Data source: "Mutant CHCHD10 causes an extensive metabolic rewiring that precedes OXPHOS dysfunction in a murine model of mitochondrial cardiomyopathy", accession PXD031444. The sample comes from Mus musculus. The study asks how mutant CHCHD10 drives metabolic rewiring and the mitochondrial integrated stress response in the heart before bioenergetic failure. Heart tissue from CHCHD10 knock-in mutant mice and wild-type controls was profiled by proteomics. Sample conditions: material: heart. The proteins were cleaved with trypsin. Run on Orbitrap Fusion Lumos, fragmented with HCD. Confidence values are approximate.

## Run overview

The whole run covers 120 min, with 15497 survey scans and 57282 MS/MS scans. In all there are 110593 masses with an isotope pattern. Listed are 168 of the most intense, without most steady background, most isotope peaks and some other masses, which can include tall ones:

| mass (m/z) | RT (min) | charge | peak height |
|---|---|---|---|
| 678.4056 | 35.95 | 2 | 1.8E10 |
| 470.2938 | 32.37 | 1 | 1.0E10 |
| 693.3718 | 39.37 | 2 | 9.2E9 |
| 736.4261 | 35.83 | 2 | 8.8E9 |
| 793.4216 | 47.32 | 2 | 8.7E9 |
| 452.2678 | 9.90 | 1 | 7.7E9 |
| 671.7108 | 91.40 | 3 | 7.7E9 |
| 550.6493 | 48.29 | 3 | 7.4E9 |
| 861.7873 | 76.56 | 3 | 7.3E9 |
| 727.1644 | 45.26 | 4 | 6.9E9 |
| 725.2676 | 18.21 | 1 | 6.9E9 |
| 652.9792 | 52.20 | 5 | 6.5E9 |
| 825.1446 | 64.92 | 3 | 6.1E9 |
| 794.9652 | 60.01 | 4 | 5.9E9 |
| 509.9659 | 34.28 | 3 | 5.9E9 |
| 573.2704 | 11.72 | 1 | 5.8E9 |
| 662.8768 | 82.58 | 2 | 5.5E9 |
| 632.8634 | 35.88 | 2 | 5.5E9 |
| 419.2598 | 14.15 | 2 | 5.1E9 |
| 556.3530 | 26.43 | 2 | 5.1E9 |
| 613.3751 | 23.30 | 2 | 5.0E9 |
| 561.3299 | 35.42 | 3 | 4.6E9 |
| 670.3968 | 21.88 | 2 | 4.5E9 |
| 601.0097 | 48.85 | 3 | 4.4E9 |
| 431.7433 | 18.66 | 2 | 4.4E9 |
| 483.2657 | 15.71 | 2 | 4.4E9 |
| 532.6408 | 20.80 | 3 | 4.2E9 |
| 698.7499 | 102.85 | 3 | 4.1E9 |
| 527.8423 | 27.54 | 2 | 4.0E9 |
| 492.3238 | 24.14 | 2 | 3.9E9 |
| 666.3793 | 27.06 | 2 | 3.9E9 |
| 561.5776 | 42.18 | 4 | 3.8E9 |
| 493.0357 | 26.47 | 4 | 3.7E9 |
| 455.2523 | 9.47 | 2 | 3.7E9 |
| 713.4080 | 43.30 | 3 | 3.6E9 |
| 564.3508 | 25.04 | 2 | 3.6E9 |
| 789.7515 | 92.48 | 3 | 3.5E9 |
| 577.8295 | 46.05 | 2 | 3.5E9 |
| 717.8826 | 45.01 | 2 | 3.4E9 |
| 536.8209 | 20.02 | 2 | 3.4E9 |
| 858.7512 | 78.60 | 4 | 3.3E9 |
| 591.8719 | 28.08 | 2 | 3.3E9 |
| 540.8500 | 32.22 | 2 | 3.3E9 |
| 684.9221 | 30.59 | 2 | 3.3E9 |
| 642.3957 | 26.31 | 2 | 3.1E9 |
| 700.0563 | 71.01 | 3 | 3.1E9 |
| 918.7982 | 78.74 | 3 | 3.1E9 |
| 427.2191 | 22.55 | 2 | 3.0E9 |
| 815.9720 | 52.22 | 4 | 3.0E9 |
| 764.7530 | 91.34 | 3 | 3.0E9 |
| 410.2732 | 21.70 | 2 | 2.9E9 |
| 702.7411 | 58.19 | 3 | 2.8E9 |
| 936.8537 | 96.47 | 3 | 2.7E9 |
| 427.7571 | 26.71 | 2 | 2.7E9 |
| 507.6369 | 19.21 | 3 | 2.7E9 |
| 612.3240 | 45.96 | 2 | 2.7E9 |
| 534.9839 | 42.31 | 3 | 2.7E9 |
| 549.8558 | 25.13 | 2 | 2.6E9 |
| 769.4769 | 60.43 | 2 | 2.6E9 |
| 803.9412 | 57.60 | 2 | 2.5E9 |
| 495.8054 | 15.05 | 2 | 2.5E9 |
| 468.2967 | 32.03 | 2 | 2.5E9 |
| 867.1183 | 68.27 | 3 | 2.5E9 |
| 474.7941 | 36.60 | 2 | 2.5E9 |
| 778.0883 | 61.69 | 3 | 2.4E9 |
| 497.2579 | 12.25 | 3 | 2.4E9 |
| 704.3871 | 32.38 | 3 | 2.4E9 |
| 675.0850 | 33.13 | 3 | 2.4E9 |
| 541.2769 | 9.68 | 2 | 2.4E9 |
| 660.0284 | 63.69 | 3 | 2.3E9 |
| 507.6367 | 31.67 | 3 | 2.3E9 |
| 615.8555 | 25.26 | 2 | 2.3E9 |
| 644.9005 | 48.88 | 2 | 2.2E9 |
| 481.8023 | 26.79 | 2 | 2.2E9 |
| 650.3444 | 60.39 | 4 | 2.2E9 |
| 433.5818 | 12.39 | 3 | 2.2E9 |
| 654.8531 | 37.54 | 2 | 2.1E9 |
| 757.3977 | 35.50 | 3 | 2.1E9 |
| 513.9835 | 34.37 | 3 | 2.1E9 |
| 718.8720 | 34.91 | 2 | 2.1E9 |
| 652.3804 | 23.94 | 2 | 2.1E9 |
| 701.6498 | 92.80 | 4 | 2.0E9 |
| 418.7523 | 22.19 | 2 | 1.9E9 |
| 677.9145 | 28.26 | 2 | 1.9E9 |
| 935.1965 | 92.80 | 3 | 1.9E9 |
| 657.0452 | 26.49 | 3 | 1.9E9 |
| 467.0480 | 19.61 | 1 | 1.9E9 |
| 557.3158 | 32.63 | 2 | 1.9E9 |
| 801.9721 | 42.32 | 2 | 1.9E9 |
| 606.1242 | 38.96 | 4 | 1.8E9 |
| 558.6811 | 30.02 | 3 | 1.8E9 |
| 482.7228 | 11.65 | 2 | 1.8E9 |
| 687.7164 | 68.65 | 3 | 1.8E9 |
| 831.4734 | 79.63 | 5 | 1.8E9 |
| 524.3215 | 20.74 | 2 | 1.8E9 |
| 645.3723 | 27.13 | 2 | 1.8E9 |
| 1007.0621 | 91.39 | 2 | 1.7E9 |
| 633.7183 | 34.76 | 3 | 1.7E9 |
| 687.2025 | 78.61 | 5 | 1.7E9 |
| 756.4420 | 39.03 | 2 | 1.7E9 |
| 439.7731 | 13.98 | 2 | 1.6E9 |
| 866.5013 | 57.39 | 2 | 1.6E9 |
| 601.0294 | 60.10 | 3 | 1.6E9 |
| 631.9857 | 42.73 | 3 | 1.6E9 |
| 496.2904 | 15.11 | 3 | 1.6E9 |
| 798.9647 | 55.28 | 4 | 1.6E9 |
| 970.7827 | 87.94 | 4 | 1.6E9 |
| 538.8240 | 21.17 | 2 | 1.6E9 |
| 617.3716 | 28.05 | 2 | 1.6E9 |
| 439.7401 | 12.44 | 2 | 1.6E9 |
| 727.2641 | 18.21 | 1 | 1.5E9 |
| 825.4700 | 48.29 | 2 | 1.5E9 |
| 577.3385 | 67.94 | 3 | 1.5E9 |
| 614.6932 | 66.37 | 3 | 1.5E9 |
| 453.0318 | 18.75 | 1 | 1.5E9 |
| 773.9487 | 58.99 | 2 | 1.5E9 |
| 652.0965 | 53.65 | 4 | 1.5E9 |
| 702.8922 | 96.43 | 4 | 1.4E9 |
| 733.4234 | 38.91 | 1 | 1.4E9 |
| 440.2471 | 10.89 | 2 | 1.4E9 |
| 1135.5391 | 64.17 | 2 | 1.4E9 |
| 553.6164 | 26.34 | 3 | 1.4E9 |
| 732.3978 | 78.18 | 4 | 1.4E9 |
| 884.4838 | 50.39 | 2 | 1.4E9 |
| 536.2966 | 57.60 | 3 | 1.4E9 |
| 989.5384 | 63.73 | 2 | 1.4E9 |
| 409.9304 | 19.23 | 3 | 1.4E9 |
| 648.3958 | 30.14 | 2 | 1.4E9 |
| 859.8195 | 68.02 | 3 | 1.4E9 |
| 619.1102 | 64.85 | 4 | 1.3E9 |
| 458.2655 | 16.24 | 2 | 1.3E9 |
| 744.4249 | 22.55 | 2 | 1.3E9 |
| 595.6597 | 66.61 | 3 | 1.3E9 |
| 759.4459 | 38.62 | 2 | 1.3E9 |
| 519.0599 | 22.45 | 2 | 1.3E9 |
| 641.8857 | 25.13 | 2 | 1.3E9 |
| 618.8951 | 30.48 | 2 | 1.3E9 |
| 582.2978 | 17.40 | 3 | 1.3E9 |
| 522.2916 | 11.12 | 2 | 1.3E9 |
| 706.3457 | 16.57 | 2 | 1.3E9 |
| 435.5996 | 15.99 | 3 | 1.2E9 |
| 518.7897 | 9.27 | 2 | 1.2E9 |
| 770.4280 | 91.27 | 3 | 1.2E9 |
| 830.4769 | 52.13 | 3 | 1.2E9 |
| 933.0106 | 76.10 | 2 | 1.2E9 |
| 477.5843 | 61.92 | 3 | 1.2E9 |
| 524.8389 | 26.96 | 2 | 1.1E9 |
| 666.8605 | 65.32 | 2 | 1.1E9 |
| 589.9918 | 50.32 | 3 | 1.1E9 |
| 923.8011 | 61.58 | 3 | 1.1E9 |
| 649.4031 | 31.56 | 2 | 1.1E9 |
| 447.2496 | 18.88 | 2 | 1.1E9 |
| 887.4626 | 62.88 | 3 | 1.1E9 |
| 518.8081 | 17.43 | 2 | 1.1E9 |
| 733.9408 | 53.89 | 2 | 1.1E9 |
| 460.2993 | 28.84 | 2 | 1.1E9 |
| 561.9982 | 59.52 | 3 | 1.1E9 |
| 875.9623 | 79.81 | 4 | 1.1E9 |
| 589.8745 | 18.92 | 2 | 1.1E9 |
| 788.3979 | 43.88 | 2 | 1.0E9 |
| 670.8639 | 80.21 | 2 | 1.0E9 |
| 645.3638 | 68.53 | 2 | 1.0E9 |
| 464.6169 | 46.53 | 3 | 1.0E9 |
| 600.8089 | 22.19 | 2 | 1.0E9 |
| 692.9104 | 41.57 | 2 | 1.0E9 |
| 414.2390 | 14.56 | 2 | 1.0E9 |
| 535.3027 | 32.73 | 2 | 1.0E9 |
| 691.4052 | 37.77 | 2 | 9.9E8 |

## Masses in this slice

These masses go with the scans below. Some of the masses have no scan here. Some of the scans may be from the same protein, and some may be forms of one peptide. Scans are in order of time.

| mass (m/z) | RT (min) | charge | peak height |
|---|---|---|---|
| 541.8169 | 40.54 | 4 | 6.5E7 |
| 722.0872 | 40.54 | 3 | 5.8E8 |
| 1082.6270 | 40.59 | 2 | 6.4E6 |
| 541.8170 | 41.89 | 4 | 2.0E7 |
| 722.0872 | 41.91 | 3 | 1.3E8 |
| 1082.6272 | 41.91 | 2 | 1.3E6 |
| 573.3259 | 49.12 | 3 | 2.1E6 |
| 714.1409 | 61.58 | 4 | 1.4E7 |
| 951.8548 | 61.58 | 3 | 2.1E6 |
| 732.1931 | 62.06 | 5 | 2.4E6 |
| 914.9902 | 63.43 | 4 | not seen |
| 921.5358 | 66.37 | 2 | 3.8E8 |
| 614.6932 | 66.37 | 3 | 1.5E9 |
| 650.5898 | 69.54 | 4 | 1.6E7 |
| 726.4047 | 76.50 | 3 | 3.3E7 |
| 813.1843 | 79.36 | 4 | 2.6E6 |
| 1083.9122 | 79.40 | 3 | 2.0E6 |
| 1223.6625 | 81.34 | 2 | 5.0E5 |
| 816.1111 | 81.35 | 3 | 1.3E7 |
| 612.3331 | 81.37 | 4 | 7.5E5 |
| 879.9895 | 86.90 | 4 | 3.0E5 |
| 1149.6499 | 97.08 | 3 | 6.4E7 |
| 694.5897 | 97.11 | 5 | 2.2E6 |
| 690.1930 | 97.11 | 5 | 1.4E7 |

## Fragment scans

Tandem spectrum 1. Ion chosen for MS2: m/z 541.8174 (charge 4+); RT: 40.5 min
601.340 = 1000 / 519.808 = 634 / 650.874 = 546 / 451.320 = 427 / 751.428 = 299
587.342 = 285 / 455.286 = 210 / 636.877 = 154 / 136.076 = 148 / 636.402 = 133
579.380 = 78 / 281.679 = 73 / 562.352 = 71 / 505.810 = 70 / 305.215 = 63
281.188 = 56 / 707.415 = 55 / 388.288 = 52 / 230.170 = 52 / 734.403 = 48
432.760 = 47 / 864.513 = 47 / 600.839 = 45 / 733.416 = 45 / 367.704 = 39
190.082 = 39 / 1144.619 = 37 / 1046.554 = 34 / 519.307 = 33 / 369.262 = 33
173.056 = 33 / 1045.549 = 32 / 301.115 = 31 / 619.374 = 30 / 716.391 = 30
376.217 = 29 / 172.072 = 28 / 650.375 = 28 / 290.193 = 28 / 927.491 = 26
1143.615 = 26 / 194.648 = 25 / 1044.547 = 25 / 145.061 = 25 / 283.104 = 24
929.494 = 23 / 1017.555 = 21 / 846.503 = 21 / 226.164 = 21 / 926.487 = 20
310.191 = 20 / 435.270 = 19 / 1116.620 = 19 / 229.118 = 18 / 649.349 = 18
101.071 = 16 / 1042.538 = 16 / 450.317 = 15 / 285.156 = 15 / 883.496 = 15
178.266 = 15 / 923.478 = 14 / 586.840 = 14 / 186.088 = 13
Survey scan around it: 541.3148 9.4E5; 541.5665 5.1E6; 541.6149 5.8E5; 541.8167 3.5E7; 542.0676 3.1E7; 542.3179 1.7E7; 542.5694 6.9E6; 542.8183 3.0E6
Best candidate: (+304.21)-K(+304.21)GDEYVIN(+0.98)GQK(+304.21)
Conf.: 0.99
From: Medium-chain specific acyl-CoA dehydrogenase, mitochondrial (Acadm, P45952)
Assignments: imm Q = 101.071, imm Y = 136.076, internal-GD-CO = 145.061, internal-GD = 173.056, internal-GQ = 186.088, y1++ = 226.164, internal-IN(+0.98) = 229.118, y2-NH3++ = 281.679, y2++ = 290.193, internal-N(+0.98)GQ = 301.115, intact tag = 305.215, y3-NH3++ = 310.191, y4-NH3++ = 367.704, b1++ = 369.262, y4++ = 376.217, y5++ = 432.760, y1+ = 451.320, b3++ = 455.286, b4++ = 519.808, y2-NH3+ = 562.352, y2+ = 579.380, b5++ = 601.340, y3-NH3+ = 619.374, y3+ = 636.402, b6++ = 650.874, b7++ = 707.415, y4-H2O+ = 733.416, y4-NH3+ = 734.403, y4+ = 751.428, y5+ = 864.513

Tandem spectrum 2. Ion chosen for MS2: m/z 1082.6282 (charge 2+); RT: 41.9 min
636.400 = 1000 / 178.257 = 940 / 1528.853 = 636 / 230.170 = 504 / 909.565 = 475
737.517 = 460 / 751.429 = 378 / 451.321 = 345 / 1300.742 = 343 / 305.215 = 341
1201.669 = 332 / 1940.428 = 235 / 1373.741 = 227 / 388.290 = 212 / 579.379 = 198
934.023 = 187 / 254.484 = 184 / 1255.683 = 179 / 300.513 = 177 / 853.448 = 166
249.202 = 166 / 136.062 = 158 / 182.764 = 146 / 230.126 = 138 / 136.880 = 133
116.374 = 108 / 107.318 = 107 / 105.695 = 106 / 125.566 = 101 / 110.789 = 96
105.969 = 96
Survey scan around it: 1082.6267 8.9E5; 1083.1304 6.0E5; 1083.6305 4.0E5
Same neutral mass as scan 1, in a different charge state. Shared peaks include scan 1's y1+, y2+, y3+ and y4+.
Best candidate: (+304.21)-K(+304.21)GDEYVIN(+0.98)GQK(+304.21)
Conf.: 0.99
From: Medium-chain specific acyl-CoA dehydrogenase, mitochondrial (Acadm, P45952)
Assignments: intact tag = 305.215, y1+ = 451.321, y2+ = 579.379, y3+ = 636.400, b1+ = 737.517, y4+ = 751.429, b3+ = 909.565, b5+ = 1201.669, y8+ = 1255.683, b6+ = 1300.742, b8+ = 1528.853

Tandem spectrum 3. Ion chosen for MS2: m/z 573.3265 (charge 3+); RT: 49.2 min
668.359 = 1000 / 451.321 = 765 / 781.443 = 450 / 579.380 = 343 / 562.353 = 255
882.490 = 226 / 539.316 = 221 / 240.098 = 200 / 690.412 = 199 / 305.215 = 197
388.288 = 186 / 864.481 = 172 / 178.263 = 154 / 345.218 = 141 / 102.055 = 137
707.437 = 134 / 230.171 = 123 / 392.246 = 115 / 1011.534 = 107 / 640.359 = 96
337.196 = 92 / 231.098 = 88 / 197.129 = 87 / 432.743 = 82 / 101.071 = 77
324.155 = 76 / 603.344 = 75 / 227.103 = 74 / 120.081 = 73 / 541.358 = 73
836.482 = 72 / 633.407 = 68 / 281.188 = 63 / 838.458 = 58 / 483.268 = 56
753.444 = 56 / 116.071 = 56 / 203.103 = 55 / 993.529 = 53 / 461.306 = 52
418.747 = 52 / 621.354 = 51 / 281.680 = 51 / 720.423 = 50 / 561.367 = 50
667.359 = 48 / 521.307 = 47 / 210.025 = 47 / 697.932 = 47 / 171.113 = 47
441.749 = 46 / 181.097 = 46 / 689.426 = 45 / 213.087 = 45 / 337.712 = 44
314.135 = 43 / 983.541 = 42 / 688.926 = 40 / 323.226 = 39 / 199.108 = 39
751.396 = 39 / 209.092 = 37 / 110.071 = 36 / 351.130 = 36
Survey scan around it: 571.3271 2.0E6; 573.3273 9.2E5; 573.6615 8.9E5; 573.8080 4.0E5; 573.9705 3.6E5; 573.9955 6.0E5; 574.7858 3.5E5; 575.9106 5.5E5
Best candidate: (+304.21)-SFELTEQQK(+304.21)
Conf.: 0.99
From: Medium-chain specific acyl-CoA dehydrogenase, mitochondrial (Acadm, P45952)
Assignments: imm Q = 101.071, imm E = 102.055, imm F = 120.081, internal-TE-CO = 203.103, internal-TE-H2O = 213.087, internal-TE = 231.098, y2-NH3++ = 281.680, intact tag = 305.215, b1+ = 392.246, y4++ = 418.747, y1+ = 451.321, b2-H2O+ = 521.307, b2+ = 539.316, y2-H2O+ = 561.367, y2-NH3+ = 562.353, y2+ = 579.380, a3+ = 640.359, b3+ = 668.359, y3-H2O+ = 689.426, y3-NH3+ = 690.412, y3+ = 707.437, a4+ = 753.444, b4+ = 781.443, y4+ = 836.482, b5-H2O+ = 864.481, b5+ = 882.490, a6+ = 983.541, b6-H2O+ = 993.529, b6+ = 1011.534

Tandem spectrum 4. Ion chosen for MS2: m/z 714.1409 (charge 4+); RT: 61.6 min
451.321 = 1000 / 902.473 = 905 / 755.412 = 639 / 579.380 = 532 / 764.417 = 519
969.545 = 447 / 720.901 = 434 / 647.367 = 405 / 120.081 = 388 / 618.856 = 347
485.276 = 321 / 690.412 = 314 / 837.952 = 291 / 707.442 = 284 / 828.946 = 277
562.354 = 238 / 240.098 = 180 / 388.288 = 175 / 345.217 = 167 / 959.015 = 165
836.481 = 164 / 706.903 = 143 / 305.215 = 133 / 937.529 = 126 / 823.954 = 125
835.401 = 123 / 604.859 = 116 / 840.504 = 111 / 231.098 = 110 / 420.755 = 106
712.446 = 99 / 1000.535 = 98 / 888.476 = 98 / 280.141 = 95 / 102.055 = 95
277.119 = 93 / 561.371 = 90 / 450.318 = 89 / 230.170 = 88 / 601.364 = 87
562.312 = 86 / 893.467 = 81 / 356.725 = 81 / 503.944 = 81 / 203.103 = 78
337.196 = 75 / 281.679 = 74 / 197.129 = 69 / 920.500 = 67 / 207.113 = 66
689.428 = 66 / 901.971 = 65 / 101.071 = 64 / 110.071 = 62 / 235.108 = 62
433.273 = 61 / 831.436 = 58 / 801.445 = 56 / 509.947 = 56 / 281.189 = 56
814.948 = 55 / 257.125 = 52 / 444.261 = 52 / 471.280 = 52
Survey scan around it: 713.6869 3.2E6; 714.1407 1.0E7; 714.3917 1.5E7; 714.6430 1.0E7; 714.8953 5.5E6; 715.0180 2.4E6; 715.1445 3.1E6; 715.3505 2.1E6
Compared with scan 3, the neutral mass is about 1135.58 Da heavier. The peaks in common include that scan's y1+, y2+, y3+ and y4+.
Best candidate: AAHK(+304.21)QEPGLGFSFELTEQQK(+304.21)
Conf.: 0.99
From: Medium-chain specific acyl-CoA dehydrogenase, mitochondrial (Acadm, P45952)
Assignments: imm Q = 101.071, imm E = 102.055, imm H = 110.071, imm F = 120.081, internal-TE-CO = 203.103, internal-FS-CO = 207.113, internal-TE = 231.098, internal-FS = 235.108, internal-QQ = 257.125, internal-FE = 277.119, b3+ = 280.141, y2-NH3++ = 281.679, intact tag = 305.215, b4++ = 356.725, b5++ = 420.755, y1+ = 451.321, b6++ = 485.276, b12+++ = 509.947, y2-H2O+ = 561.371, b8++ = 562.312, y2-NH3+ = 562.354, y2+ = 579.380, b9++ = 618.856, b10++ = 647.367, y3-H2O+ = 689.428, y3-NH3+ = 690.412, y3+ = 707.442, b4+ = 712.446, b11++ = 720.901, b12-H2O++ = 755.412, b12++ = 764.417, b13-H2O++ = 828.946, y4+ = 836.481, b13++ = 837.952, b5+ = 840.504, b14-H2O++ = 893.467, b14++ = 902.473, y5-NH3+ = 920.500, y5+ = 937.529, b15++ = 959.015, b6+ = 969.545, b16-H2O++ = 1000.535

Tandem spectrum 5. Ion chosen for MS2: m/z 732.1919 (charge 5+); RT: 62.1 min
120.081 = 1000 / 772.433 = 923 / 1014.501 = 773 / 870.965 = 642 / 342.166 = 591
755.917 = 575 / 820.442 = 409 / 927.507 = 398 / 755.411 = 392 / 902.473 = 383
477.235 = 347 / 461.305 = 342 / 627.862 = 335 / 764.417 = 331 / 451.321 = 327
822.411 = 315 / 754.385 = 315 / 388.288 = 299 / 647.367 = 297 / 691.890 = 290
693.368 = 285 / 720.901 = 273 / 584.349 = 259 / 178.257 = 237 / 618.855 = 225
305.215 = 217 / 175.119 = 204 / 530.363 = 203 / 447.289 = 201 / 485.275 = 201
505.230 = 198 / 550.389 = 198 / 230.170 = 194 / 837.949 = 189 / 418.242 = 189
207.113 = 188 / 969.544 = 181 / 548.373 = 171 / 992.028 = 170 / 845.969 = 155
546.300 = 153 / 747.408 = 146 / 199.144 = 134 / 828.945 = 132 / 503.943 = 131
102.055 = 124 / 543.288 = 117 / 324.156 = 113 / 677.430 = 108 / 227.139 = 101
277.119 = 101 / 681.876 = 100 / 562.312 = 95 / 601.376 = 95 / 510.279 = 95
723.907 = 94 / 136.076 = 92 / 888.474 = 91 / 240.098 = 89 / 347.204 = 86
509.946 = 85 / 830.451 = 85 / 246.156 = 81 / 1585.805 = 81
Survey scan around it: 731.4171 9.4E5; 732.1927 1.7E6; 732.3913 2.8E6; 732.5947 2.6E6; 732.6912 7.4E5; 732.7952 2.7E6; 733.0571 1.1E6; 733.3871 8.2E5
Compared with scan 4, this peptide measures about 803.39 Da heavier. The peaks in common include that scan's b8++, b9++, b10++, b11++, b12++, b12+++, b13++ and b14++.
Best candidate: AAHK(+304.21)QEPGLGFSFELTEQQK(+304.21)EFQATAR
Conf.: 0.99
From: Medium-chain specific acyl-CoA dehydrogenase, mitochondrial (Acadm, P45952)
Assignments: imm E = 102.055, imm F = 120.081, y1+ = 175.119, y2+ = 246.156, internal-FE = 277.119, intact tag = 305.215, y3+ = 347.204, y4+ = 418.242, internal-SFEL = 477.235, b6++ = 485.275, b12+++ = 509.946, b12+++ isotope = 510.279, y5+ = 546.300, b8++ = 562.312, b9++ = 618.855, y8++ = 627.862, b10++ = 647.367, y9++ = 691.890, y6+ = 693.368, b11++ = 720.901, y10-NH3++ = 747.408, b12-H2O++ = 755.411, y10++ = 755.917, b12++ = 764.417, y11++ = 820.442, y7+ = 822.411, b13-H2O++ = 828.945, b13++ = 837.949, y12++ = 870.965, b14++ = 902.473, y13++ = 927.507, b6+ = 969.544, y14++ = 992.028

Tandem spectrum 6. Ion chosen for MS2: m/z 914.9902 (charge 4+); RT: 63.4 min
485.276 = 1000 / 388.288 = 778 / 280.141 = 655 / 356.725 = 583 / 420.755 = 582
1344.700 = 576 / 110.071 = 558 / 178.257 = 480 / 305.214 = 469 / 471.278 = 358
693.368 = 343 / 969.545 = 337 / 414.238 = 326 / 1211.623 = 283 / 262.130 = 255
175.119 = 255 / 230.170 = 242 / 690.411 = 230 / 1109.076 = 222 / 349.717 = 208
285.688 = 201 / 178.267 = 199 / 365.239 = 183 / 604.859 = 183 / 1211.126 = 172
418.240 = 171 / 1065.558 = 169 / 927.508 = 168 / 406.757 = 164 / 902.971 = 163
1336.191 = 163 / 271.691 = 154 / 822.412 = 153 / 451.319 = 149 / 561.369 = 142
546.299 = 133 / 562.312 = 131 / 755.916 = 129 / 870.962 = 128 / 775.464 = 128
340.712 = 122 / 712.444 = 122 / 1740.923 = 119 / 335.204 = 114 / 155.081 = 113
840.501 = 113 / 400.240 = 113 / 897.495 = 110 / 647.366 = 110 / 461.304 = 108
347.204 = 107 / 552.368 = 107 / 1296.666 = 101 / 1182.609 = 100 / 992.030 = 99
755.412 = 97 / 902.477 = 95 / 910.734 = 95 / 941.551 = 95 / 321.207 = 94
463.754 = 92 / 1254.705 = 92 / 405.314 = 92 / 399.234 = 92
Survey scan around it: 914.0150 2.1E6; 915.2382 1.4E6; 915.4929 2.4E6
Same neutral mass as scan 5, in a different charge state. Shared peaks include that scan's y4+, y5+, y6+, y7+, y10++, y12++, y13++ and y14++.
Best candidate: AAHK(+304.21)QEPGLGFSFELTEQQK(+304.21)EFQATAR
Conf.: 0.99
From: Medium-chain specific acyl-CoA dehydrogenase, mitochondrial (Acadm, P45952)
Assignments: imm H = 110.071, internal-PG = 155.081, y1+ = 175.119, b3-H2O+ = 262.130, b3+ = 280.141, intact tag = 305.214, y3+ = 347.204, b4++ = 356.725, y4+ = 418.240, b5++ = 420.755, b6++ = 485.276, y5+ = 546.299, internal-K(+304.21)Q = 561.369, b8++ = 562.312, b10++ = 647.366, internal-K(+304.21)QE = 690.411, y6+ = 693.368, b4+ = 712.444, b12-H2O++ = 755.412, y10++ = 755.916, y7+ = 822.412, b5+ = 840.501, y12++ = 870.962, b14++ = 902.477, b14++ isotope = 902.971, precursor-NH3++++ = 910.734, y13++ = 927.508, a6+ = 941.551, b6+ = 969.545, y14++ = 992.030, y15++ = 1065.558, y16++ = 1109.076, y17++ = 1182.609, y18++ = 1211.126, y18++ isotope = 1211.623, y8+ = 1254.705, y21-NH3++ = 1336.191, y21++ = 1344.700, y12+ = 1740.923

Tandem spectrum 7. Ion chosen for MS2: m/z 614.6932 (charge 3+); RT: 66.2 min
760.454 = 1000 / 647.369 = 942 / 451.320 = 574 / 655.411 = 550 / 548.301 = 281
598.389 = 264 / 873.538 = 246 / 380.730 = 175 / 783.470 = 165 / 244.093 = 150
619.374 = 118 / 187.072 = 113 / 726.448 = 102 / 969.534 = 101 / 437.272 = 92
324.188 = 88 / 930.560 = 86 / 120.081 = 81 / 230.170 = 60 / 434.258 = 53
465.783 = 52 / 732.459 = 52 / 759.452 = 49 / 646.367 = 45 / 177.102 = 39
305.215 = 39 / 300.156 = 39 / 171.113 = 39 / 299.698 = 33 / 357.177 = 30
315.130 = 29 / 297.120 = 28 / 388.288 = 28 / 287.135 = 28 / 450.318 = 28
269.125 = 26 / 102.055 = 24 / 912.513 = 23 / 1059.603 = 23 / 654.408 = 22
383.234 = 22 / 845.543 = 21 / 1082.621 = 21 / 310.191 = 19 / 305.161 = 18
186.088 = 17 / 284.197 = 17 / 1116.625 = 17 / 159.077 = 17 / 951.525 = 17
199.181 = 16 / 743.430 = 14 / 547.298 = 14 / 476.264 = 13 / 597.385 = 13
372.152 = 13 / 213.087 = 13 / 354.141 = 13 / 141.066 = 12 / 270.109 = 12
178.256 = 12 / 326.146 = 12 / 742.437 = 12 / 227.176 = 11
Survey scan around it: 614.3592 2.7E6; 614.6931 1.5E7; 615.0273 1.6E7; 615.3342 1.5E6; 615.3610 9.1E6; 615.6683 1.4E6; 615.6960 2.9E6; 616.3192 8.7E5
Best candidate: (+304.21)-ENVLIGEGAGFK(+304.21)
Conf.: 0.99
From: Medium-chain specific acyl-CoA dehydrogenase, mitochondrial (Acadm, P45952)
Assignments: imm E = 102.055, imm F = 120.081, internal-GE-CO = 159.077, internal-IG = 171.113, internal-GAG = 186.088, internal-GE = 187.072, internal-LI-CO = 199.181, internal-LI = 227.176, internal-GEG = 244.093, internal-LIG = 284.197, y2++ = 299.698, internal-IGE = 300.156, intact tag = 305.215, internal-GEGA = 315.130, internal-IGEG = 357.177, b1+ = 434.258, y1+ = 451.320, y7-H2O++ = 476.264, b2+ = 548.301, y2+ = 598.389, a3+ = 619.374, b3+ = 647.369, y3+ = 655.411, y4+ = 726.448, a4+ = 732.459, b4-H2O+ = 742.437, b4-NH3+ = 743.430, b4+ = 760.454, y5+ = 783.470, a5+ = 845.543, b5+ = 873.538, y6+ = 912.513, b6+ = 930.560, y7-H2O+ = 951.525, y7+ = 969.534, b7+ = 1059.603, y8+ = 1082.621, b8+ = 1116.625

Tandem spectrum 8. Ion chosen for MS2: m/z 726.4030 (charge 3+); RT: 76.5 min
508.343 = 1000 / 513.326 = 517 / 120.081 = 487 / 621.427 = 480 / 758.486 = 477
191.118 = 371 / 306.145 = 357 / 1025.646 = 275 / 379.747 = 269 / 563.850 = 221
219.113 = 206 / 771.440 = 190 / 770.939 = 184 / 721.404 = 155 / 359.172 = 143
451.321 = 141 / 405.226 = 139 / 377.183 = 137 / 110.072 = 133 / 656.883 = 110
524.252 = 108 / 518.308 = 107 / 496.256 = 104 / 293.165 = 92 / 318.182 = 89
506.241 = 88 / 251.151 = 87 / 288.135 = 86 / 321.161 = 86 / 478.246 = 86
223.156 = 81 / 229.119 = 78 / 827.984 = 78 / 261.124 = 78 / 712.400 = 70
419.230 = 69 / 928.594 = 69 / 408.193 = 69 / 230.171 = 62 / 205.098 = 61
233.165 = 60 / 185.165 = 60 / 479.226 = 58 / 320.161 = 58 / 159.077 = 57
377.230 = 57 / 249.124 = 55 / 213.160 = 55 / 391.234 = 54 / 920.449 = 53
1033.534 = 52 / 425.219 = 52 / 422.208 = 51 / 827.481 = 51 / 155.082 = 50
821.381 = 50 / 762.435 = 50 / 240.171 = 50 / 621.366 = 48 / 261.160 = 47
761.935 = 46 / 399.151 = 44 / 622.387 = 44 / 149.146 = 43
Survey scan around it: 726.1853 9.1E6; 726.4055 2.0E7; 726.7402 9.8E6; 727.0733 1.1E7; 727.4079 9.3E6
Best candidate: AFTGFIVEADTPGIHIGK(+304.21)
Conf.: 0.99
From: Medium-chain specific acyl-CoA dehydrogenase, mitochondrial (Acadm, P45952)
Assignments: imm H = 110.072, imm F = 120.081, internal-PG = 155.082, internal-TG = 159.077, internal-IV-CO = 185.165, a2+ = 191.118, internal-GF = 205.098, internal-IV = 213.160, b2+ = 219.113, internal-IH-CO = 223.156, internal-VE = 229.119, internal-FI-CO = 233.165, internal-FT = 249.124, internal-IH = 251.151, internal-FI = 261.160, internal-FTG-H2O = 288.135, internal-FTG = 306.145, internal-GFI = 318.182, b3+ = 320.161, b4-H2O+ = 359.172, b4+ = 377.183, y4++ = 379.747, internal-PGIH = 405.226, internal-TGFI = 419.230, y1+ = 451.321, a5+ = 496.256, b5-H2O+ = 506.241, y2+ = 508.343, y7++ = 513.326, internal-PGIHI = 518.308, b5+ = 524.252, y8++ = 563.850, y9++ = 621.366, y3+ = 621.427, y10++ = 656.883, y11-H2O++ = 712.400, y11++ = 721.404, y4+ = 758.486, y12-H2O++ = 761.935, y12-H2O++ isotope = 762.435, y12++ = 770.939, y12++ isotope = 771.440, y13++ = 827.481, y13++ isotope = 827.984, y6+ = 928.594, y7+ = 1025.646

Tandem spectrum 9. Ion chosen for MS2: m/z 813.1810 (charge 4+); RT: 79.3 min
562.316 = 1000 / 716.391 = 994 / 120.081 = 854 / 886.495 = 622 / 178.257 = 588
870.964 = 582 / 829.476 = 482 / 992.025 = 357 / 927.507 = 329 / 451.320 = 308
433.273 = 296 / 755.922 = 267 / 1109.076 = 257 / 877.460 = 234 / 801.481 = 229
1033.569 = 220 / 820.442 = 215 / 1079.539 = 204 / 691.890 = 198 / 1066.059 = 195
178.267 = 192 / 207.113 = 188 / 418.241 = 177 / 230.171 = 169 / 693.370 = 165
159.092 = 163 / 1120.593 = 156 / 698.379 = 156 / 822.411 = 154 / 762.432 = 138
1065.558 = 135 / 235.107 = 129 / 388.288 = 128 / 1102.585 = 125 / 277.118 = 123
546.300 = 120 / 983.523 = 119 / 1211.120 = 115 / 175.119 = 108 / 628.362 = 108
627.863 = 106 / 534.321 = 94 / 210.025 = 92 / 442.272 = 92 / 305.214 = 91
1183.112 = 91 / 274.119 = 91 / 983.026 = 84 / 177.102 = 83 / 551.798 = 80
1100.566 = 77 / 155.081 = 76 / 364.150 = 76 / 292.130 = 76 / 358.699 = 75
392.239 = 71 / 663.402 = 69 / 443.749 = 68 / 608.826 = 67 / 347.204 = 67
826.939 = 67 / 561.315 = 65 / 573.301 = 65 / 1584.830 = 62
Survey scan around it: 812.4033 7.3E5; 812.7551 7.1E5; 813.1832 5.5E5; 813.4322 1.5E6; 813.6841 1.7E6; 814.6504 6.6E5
Relative to scan 5, this peptide measures about 407.23 Da lighter. Shared peaks include that scan's y7+, y8++, y9++, y10++, y11++, y12++, y13++ and y14++. Moved by the same mass: scan 5's b6+ to 562.316 (b2+ here).
Best candidate: (+304.21)-QEPGLGFSFELTEQQK(+304.21)EFQATAR
Conf.: 0.99
From: Medium-chain specific acyl-CoA dehydrogenase, mitochondrial (Acadm, P45952)
Assignments: imm F = 120.081, internal-PG = 155.081, y1+ = 175.119, internal-FS-CO = 207.113, internal-FS = 235.107, internal-GFS-H2O = 274.119, internal-FE = 277.118, internal-GFS = 292.130, intact tag = 305.214, y3+ = 347.204, internal-SFE = 364.150, y4+ = 418.241, b1+ = 433.273, a2+ = 534.321, y5+ = 546.300, b2+ = 562.316, y8++ = 627.863, y8++ isotope = 628.362, y9++ = 691.890, y6+ = 693.370, b4-H2O+ = 698.379, b4+ = 716.391, y10++ = 755.922, a5+ = 801.481, y11++ = 820.442, y7+ = 822.411, b5+ = 829.476, y12++ = 870.964, b6+ = 886.495, y13++ = 927.507, y14-H2O++ = 983.026, y14-NH3++ = 983.523, y14++ = 992.025, b7+ = 1033.569, y15++ = 1065.558, y15++ isotope = 1066.059, y16-NH3++ = 1100.566, b8-H2O+ = 1102.585, y16++ = 1109.076, b8+ = 1120.593, y18++ = 1211.120

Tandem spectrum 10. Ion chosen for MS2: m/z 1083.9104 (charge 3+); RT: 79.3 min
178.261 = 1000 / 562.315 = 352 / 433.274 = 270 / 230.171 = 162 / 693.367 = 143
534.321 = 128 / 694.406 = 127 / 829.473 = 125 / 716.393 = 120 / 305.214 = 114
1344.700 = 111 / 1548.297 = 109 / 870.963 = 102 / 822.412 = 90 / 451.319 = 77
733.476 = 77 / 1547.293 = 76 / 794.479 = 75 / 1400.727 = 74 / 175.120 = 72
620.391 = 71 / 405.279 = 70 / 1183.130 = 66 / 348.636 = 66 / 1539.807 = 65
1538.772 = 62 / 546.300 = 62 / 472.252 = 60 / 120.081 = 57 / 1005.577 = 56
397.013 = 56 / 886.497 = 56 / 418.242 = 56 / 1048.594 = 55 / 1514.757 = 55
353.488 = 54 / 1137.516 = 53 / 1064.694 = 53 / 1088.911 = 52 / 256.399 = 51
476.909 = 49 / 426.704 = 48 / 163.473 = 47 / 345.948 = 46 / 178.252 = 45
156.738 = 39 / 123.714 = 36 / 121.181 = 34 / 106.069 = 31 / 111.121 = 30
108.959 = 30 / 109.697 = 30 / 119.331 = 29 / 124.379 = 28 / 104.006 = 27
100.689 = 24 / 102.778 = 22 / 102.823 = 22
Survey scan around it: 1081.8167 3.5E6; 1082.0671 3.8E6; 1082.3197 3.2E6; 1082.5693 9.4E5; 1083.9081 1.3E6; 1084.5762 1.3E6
Same neutral mass as scan 9, in a different charge state and at about the same time. Shared peaks include scan 9's b5+, b6+, y1+, y4+, y5+, y6+, y7+ and y12++.
Best candidate: (+304.21)-QEPGLGFSFELTEQQK(+304.21)EFQATAR
Conf.: 0.99
From: Medium-chain specific acyl-CoA dehydrogenase, mitochondrial (Acadm, P45952)
Assignments: imm F = 120.081, y1+ = 175.120, intact tag = 305.214, a1+ = 405.279, y4+ = 418.242, b1+ = 433.274, a2+ = 534.321, y5+ = 546.300, b2+ = 562.315, y6+ = 693.367, b4+ = 716.393, y7+ = 822.412, b5+ = 829.473, y12++ = 870.963, b6+ = 886.497, y21++ = 1344.700, y22-NH3++ = 1400.727

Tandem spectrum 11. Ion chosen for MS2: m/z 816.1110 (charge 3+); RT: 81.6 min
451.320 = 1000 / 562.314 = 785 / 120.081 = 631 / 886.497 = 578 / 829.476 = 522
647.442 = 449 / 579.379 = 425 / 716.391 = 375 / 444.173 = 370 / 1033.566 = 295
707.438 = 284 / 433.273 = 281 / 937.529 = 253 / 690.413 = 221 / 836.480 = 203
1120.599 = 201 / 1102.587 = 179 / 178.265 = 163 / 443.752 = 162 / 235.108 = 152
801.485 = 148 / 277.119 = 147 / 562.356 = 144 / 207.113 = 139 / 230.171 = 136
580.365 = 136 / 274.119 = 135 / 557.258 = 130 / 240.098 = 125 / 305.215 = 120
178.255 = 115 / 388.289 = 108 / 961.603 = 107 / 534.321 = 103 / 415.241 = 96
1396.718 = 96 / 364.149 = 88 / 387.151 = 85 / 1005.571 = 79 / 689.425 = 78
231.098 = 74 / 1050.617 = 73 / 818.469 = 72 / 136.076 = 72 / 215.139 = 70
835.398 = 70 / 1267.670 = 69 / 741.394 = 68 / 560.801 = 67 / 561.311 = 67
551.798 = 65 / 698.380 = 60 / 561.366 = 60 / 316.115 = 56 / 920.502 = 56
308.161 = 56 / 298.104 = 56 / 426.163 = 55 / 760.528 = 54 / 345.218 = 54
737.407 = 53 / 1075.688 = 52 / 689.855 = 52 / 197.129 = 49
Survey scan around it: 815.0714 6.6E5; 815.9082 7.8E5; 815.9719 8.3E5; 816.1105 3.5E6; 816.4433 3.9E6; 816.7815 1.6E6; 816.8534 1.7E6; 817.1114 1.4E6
Relative to scan 4, the neutral mass is about 407.22 Da lighter. The peaks in common include that scan's y1+, y2+, y3+, y4+ and y5+. Moved by the same mass: that scan's b5+ to 433.273 (b1+ here), b6+ to 562.314 (b2+ here).
Best candidate: (+304.21)-QEPGLGFSFELTEQQK(+304.21)
Conf.: 0.99
From: Medium-chain specific acyl-CoA dehydrogenase, mitochondrial (Acadm, P45952)
Assignments: imm F = 120.081, internal-LT-H2O = 197.129, internal-FS-CO = 207.113, internal-LT = 215.139, internal-TE = 231.098, internal-FS = 235.108, internal-FE = 277.119, intact tag = 305.215, internal-SFE = 364.149, b1+ = 433.273, y1+ = 451.320, a2+ = 534.321, y2-H2O+ = 561.366, b2+ = 562.314, y2-NH3+ = 562.356, y2+ = 579.379, y3-H2O+ = 689.425, y3-NH3+ = 690.413, b4-H2O+ = 698.380, y3+ = 707.438, b4+ = 716.391, a5+ = 801.485, y4-H2O+ = 818.469, b5+ = 829.476, y4+ = 836.480, b6+ = 886.497, y5-NH3+ = 920.502, y5+ = 937.529, a7+ = 1005.571, b7+ = 1033.566, y6+ = 1050.617, b8-H2O+ = 1102.587, b8+ = 1120.599, b9+ = 1267.670, b10+ = 1396.718

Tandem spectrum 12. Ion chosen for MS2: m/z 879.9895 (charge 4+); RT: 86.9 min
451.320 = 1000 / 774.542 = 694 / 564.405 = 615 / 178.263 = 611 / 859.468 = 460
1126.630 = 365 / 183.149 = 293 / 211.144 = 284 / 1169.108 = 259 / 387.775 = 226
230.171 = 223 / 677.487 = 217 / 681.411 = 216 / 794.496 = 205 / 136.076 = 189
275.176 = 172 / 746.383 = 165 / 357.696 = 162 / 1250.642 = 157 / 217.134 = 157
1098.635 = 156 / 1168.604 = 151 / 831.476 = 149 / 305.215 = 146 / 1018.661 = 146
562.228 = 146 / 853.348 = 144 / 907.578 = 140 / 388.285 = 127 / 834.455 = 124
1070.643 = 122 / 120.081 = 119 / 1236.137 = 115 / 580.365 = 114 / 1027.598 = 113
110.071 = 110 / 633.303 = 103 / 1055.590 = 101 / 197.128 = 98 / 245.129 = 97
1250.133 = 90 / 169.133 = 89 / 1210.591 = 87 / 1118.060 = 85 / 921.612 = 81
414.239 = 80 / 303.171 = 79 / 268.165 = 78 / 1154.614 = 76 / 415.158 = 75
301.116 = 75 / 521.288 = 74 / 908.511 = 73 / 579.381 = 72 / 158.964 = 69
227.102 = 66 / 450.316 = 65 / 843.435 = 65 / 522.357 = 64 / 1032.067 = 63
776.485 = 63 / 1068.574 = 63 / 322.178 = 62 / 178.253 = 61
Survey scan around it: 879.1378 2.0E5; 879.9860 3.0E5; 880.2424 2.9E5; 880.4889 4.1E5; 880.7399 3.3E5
Best candidate: FAREEIIPVAPEYDK(+304.21)SGEYPFPLIK(+304.21)
Conf.: 0.99
From: Medium-chain specific acyl-CoA dehydrogenase, mitochondrial (Acadm, P45952)
Assignments: imm F = 120.081, imm Y = 136.076, internal-PV-CO = 169.133, internal-IP-CO = 183.149, internal-PV = 197.128, internal-IP = 211.144, internal-PF-CO = 217.134, internal-PE = 227.102, internal-PF = 245.129, internal-PVA = 268.165, intact tag = 305.215, y4++ = 387.775, y1+ = 451.320, y2+ = 564.405, b5+ = 633.303, y3+ = 677.487, b6+ = 746.383, y4+ = 774.542, a7+ = 831.476, b7+ = 859.468, y5+ = 921.612, y6+ = 1018.661, a9+ = 1027.598, b15++ = 1032.067, b9+ = 1055.590, a10+ = 1098.635, b10+ = 1126.630, b18++ = 1168.604, b18++ isotope = 1169.108, b19++ = 1250.133, b19++ isotope = 1250.642

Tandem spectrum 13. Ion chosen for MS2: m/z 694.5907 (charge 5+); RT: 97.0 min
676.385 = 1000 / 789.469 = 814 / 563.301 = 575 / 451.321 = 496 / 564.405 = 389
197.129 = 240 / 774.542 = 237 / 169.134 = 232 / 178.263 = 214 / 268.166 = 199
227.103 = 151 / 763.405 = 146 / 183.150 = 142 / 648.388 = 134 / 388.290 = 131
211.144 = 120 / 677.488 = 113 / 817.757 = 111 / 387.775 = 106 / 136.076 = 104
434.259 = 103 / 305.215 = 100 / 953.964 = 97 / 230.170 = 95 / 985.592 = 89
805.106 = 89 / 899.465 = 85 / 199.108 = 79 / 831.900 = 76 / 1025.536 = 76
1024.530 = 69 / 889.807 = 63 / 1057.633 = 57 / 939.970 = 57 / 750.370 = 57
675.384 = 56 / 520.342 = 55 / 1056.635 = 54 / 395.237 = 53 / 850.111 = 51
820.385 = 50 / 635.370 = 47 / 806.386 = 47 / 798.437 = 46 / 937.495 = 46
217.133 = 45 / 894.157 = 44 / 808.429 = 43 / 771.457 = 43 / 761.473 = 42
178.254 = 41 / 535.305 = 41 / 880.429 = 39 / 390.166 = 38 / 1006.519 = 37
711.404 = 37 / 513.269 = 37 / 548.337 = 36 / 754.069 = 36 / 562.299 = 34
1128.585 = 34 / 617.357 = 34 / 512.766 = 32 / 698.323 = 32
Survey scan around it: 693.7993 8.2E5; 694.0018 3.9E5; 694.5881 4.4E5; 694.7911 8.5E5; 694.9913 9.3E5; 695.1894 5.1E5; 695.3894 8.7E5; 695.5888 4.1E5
Best candidate: (+304.21)-EEIIPVAPEYDK(+304.21)SGEYPFPLIK(+304.21) and a sodium ion in place of a proton (+21.982 Da), position not fixed by the fragments
Conf.: 0.40
From: Medium-chain specific acyl-CoA dehydrogenase, mitochondrial (Acadm, P45952), if the peptide is right
Assignments: imm Y = 136.076, internal-PV-CO = 169.134, internal-IP-CO = 183.150, internal-PV = 197.129, internal-IP = 211.144, internal-PVA = 268.166, intact tag = 305.215, y4++ = 387.775, internal-EYP = 390.166, b1+ = 434.259, y1+ = 451.321, internal-K(+304.21)S = 520.342, a2+ = 535.305, internal-DK(+304.21) = 548.337, b2+ = 563.301, y2+ = 564.405, internal-DK(+304.21)S-H2O = 617.357, internal-DK(+304.21)S = 635.370, a3+ = 648.388, b3+ = 676.385, y3+ = 677.488, internal-YDK(+304.21) = 711.404, a4+ = 761.473, b4-H2O+ = 771.457, y4+ = 774.542, b4+ = 789.469, internal-YDK(+304.21)S = 798.437, y15+++ = 805.106, y18+++ = 894.157, b6+ = 985.592, b7+ = 1056.635, b7+ isotope = 1057.633

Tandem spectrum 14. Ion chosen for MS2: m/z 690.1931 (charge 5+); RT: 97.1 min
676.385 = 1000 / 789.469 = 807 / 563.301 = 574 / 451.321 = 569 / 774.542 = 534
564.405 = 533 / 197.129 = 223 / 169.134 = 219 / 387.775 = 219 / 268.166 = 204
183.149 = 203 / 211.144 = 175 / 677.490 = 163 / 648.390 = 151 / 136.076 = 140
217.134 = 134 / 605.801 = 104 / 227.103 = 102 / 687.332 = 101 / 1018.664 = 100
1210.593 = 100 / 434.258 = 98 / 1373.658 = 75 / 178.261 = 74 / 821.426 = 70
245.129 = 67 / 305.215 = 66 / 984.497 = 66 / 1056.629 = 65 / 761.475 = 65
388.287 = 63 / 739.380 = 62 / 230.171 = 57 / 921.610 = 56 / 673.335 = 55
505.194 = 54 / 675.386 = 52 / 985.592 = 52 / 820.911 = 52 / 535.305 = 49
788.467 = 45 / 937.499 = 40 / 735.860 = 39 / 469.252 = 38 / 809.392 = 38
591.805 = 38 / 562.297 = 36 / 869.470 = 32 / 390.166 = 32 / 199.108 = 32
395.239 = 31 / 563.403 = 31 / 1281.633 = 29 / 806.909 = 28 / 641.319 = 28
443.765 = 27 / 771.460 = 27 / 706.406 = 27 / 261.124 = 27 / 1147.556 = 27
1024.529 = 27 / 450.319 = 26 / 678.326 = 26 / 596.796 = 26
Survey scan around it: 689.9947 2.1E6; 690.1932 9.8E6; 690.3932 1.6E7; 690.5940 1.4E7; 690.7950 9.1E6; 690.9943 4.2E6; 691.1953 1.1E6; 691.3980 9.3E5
Compared with scan 12, this peptide measures about 70.00 Da lighter. Shared peaks include scan 12's y1+, y2+, y3+, y4+, y4++, y5+ and y6+. Moved by the same mass: scan 12's b5+ to 563.301 (b2+ here), b6+ to 676.385 (b3+ here), b7+ to 789.469 (b4+ here), b9+ to 985.592 (b6+ here), b10+ to 1056.629 (b7+ here).
Best candidate: (+304.21)-EEIIPVAPEYDK(+304.21)SGEYPFPLIK(+304.21)
Conf.: 0.99
From: Medium-chain specific acyl-CoA dehydrogenase, mitochondrial (Acadm, P45952)
Assignments: imm Y = 136.076, internal-PV-CO = 169.134, internal-IP-CO = 183.149, internal-PV = 197.129, internal-PE-CO = 199.108, internal-IP = 211.144, internal-PF-CO = 217.134, internal-PE = 227.103, internal-PF = 245.129, internal-YP = 261.124, internal-PVA = 268.166, intact tag = 305.215, y4++ = 387.775, internal-PEY = 390.166, b1+ = 434.258, y1+ = 451.321, internal-PEYD = 505.194, a2+ = 535.305, b2+ = 563.301, y2+ = 564.405, a3+ = 648.390, b3+ = 676.385, y3+ = 677.490, internal-K(+304.21)SGE = 706.406, a4+ = 761.475, b4-H2O+ = 771.460, y4+ = 774.542, b4+ = 789.469, y5+ = 921.610, internal-PEYDK(+304.21) = 937.499, b6+ = 985.592, y6+ = 1018.664, internal-PEYDK(+304.21)S = 1024.529, b7+ = 1056.629

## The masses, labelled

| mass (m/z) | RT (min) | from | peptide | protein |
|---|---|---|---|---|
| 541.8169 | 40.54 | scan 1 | (+304.21)-K(+304.21)GDEYVIN(+0.98)GQK(+304.21) | Acadm |
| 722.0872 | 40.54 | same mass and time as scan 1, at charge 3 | (+304.21)-K(+304.21)GDEYVIN(+0.98)GQK(+304.21) | Acadm |
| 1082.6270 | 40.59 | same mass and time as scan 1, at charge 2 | (+304.21)-K(+304.21)GDEYVIN(+0.98)GQK(+304.21) | Acadm |
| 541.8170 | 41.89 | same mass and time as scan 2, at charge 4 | (+304.21)-K(+304.21)GDEYVIN(+0.98)GQK(+304.21) | Acadm |
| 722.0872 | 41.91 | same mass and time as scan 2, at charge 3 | (+304.21)-K(+304.21)GDEYVIN(+0.98)GQK(+304.21) | Acadm |
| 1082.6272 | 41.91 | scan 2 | (+304.21)-K(+304.21)GDEYVIN(+0.98)GQK(+304.21) | Acadm |
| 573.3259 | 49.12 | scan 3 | (+304.21)-SFELTEQQK(+304.21) | Acadm |
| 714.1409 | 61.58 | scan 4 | AAHK(+304.21)QEPGLGFSFELTEQQK(+304.21) | Acadm |
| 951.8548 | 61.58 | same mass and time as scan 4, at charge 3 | AAHK(+304.21)QEPGLGFSFELTEQQK(+304.21) | Acadm |
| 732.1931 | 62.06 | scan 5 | AAHK(+304.21)QEPGLGFSFELTEQQK(+304.21)EFQATAR | Acadm |
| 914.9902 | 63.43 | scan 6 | AAHK(+304.21)QEPGLGFSFELTEQQK(+304.21)EFQATAR | Acadm |
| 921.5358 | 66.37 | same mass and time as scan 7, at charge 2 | (+304.21)-ENVLIGEGAGFK(+304.21) | Acadm |
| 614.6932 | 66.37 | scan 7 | (+304.21)-ENVLIGEGAGFK(+304.21) | Acadm |
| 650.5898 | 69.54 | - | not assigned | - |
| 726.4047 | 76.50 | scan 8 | AFTGFIVEADTPGIHIGK(+304.21) | Acadm |
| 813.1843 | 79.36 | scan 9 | (+304.21)-QEPGLGFSFELTEQQK(+304.21)EFQATAR | Acadm |
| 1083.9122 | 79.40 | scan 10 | (+304.21)-QEPGLGFSFELTEQQK(+304.21)EFQATAR | Acadm |
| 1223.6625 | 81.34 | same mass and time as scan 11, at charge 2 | (+304.21)-QEPGLGFSFELTEQQK(+304.21) | Acadm |
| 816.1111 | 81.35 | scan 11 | (+304.21)-QEPGLGFSFELTEQQK(+304.21) | Acadm |
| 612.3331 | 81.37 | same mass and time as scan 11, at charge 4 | (+304.21)-QEPGLGFSFELTEQQK(+304.21) | Acadm |
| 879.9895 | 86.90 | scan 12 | FAREEIIPVAPEYDK(+304.21)SGEYPFPLIK(+304.21) | Acadm |
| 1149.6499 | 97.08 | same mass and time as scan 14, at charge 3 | (+304.21)-EEIIPVAPEYDK(+304.21)SGEYPFPLIK(+304.21) | Acadm |
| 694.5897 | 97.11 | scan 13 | (+304.21)-EEIIPVAPEYDK(+304.21)SGEYPFPLIK(+304.21) and a sodium ion in place of a proton (+21.982 Da), position not fixed by the fragments (only a guess) | Acadm, if the peptide is right |
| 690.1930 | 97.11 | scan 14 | (+304.21)-EEIIPVAPEYDK(+304.21)SGEYPFPLIK(+304.21) | Acadm |

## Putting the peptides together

- Scans 1, 2, 3, 4, 5, 6, 7, 8, 9, 10, 11, 12 and 14: 10 peptides of Medium-chain specific acyl-CoA dehydrogenase, mitochondrial (Acadm, P45952). These scans cover residues 27-53, 55-79, 179-189, 218-235 and 260-271 of its 421 residues. Scan 13 may belong here too.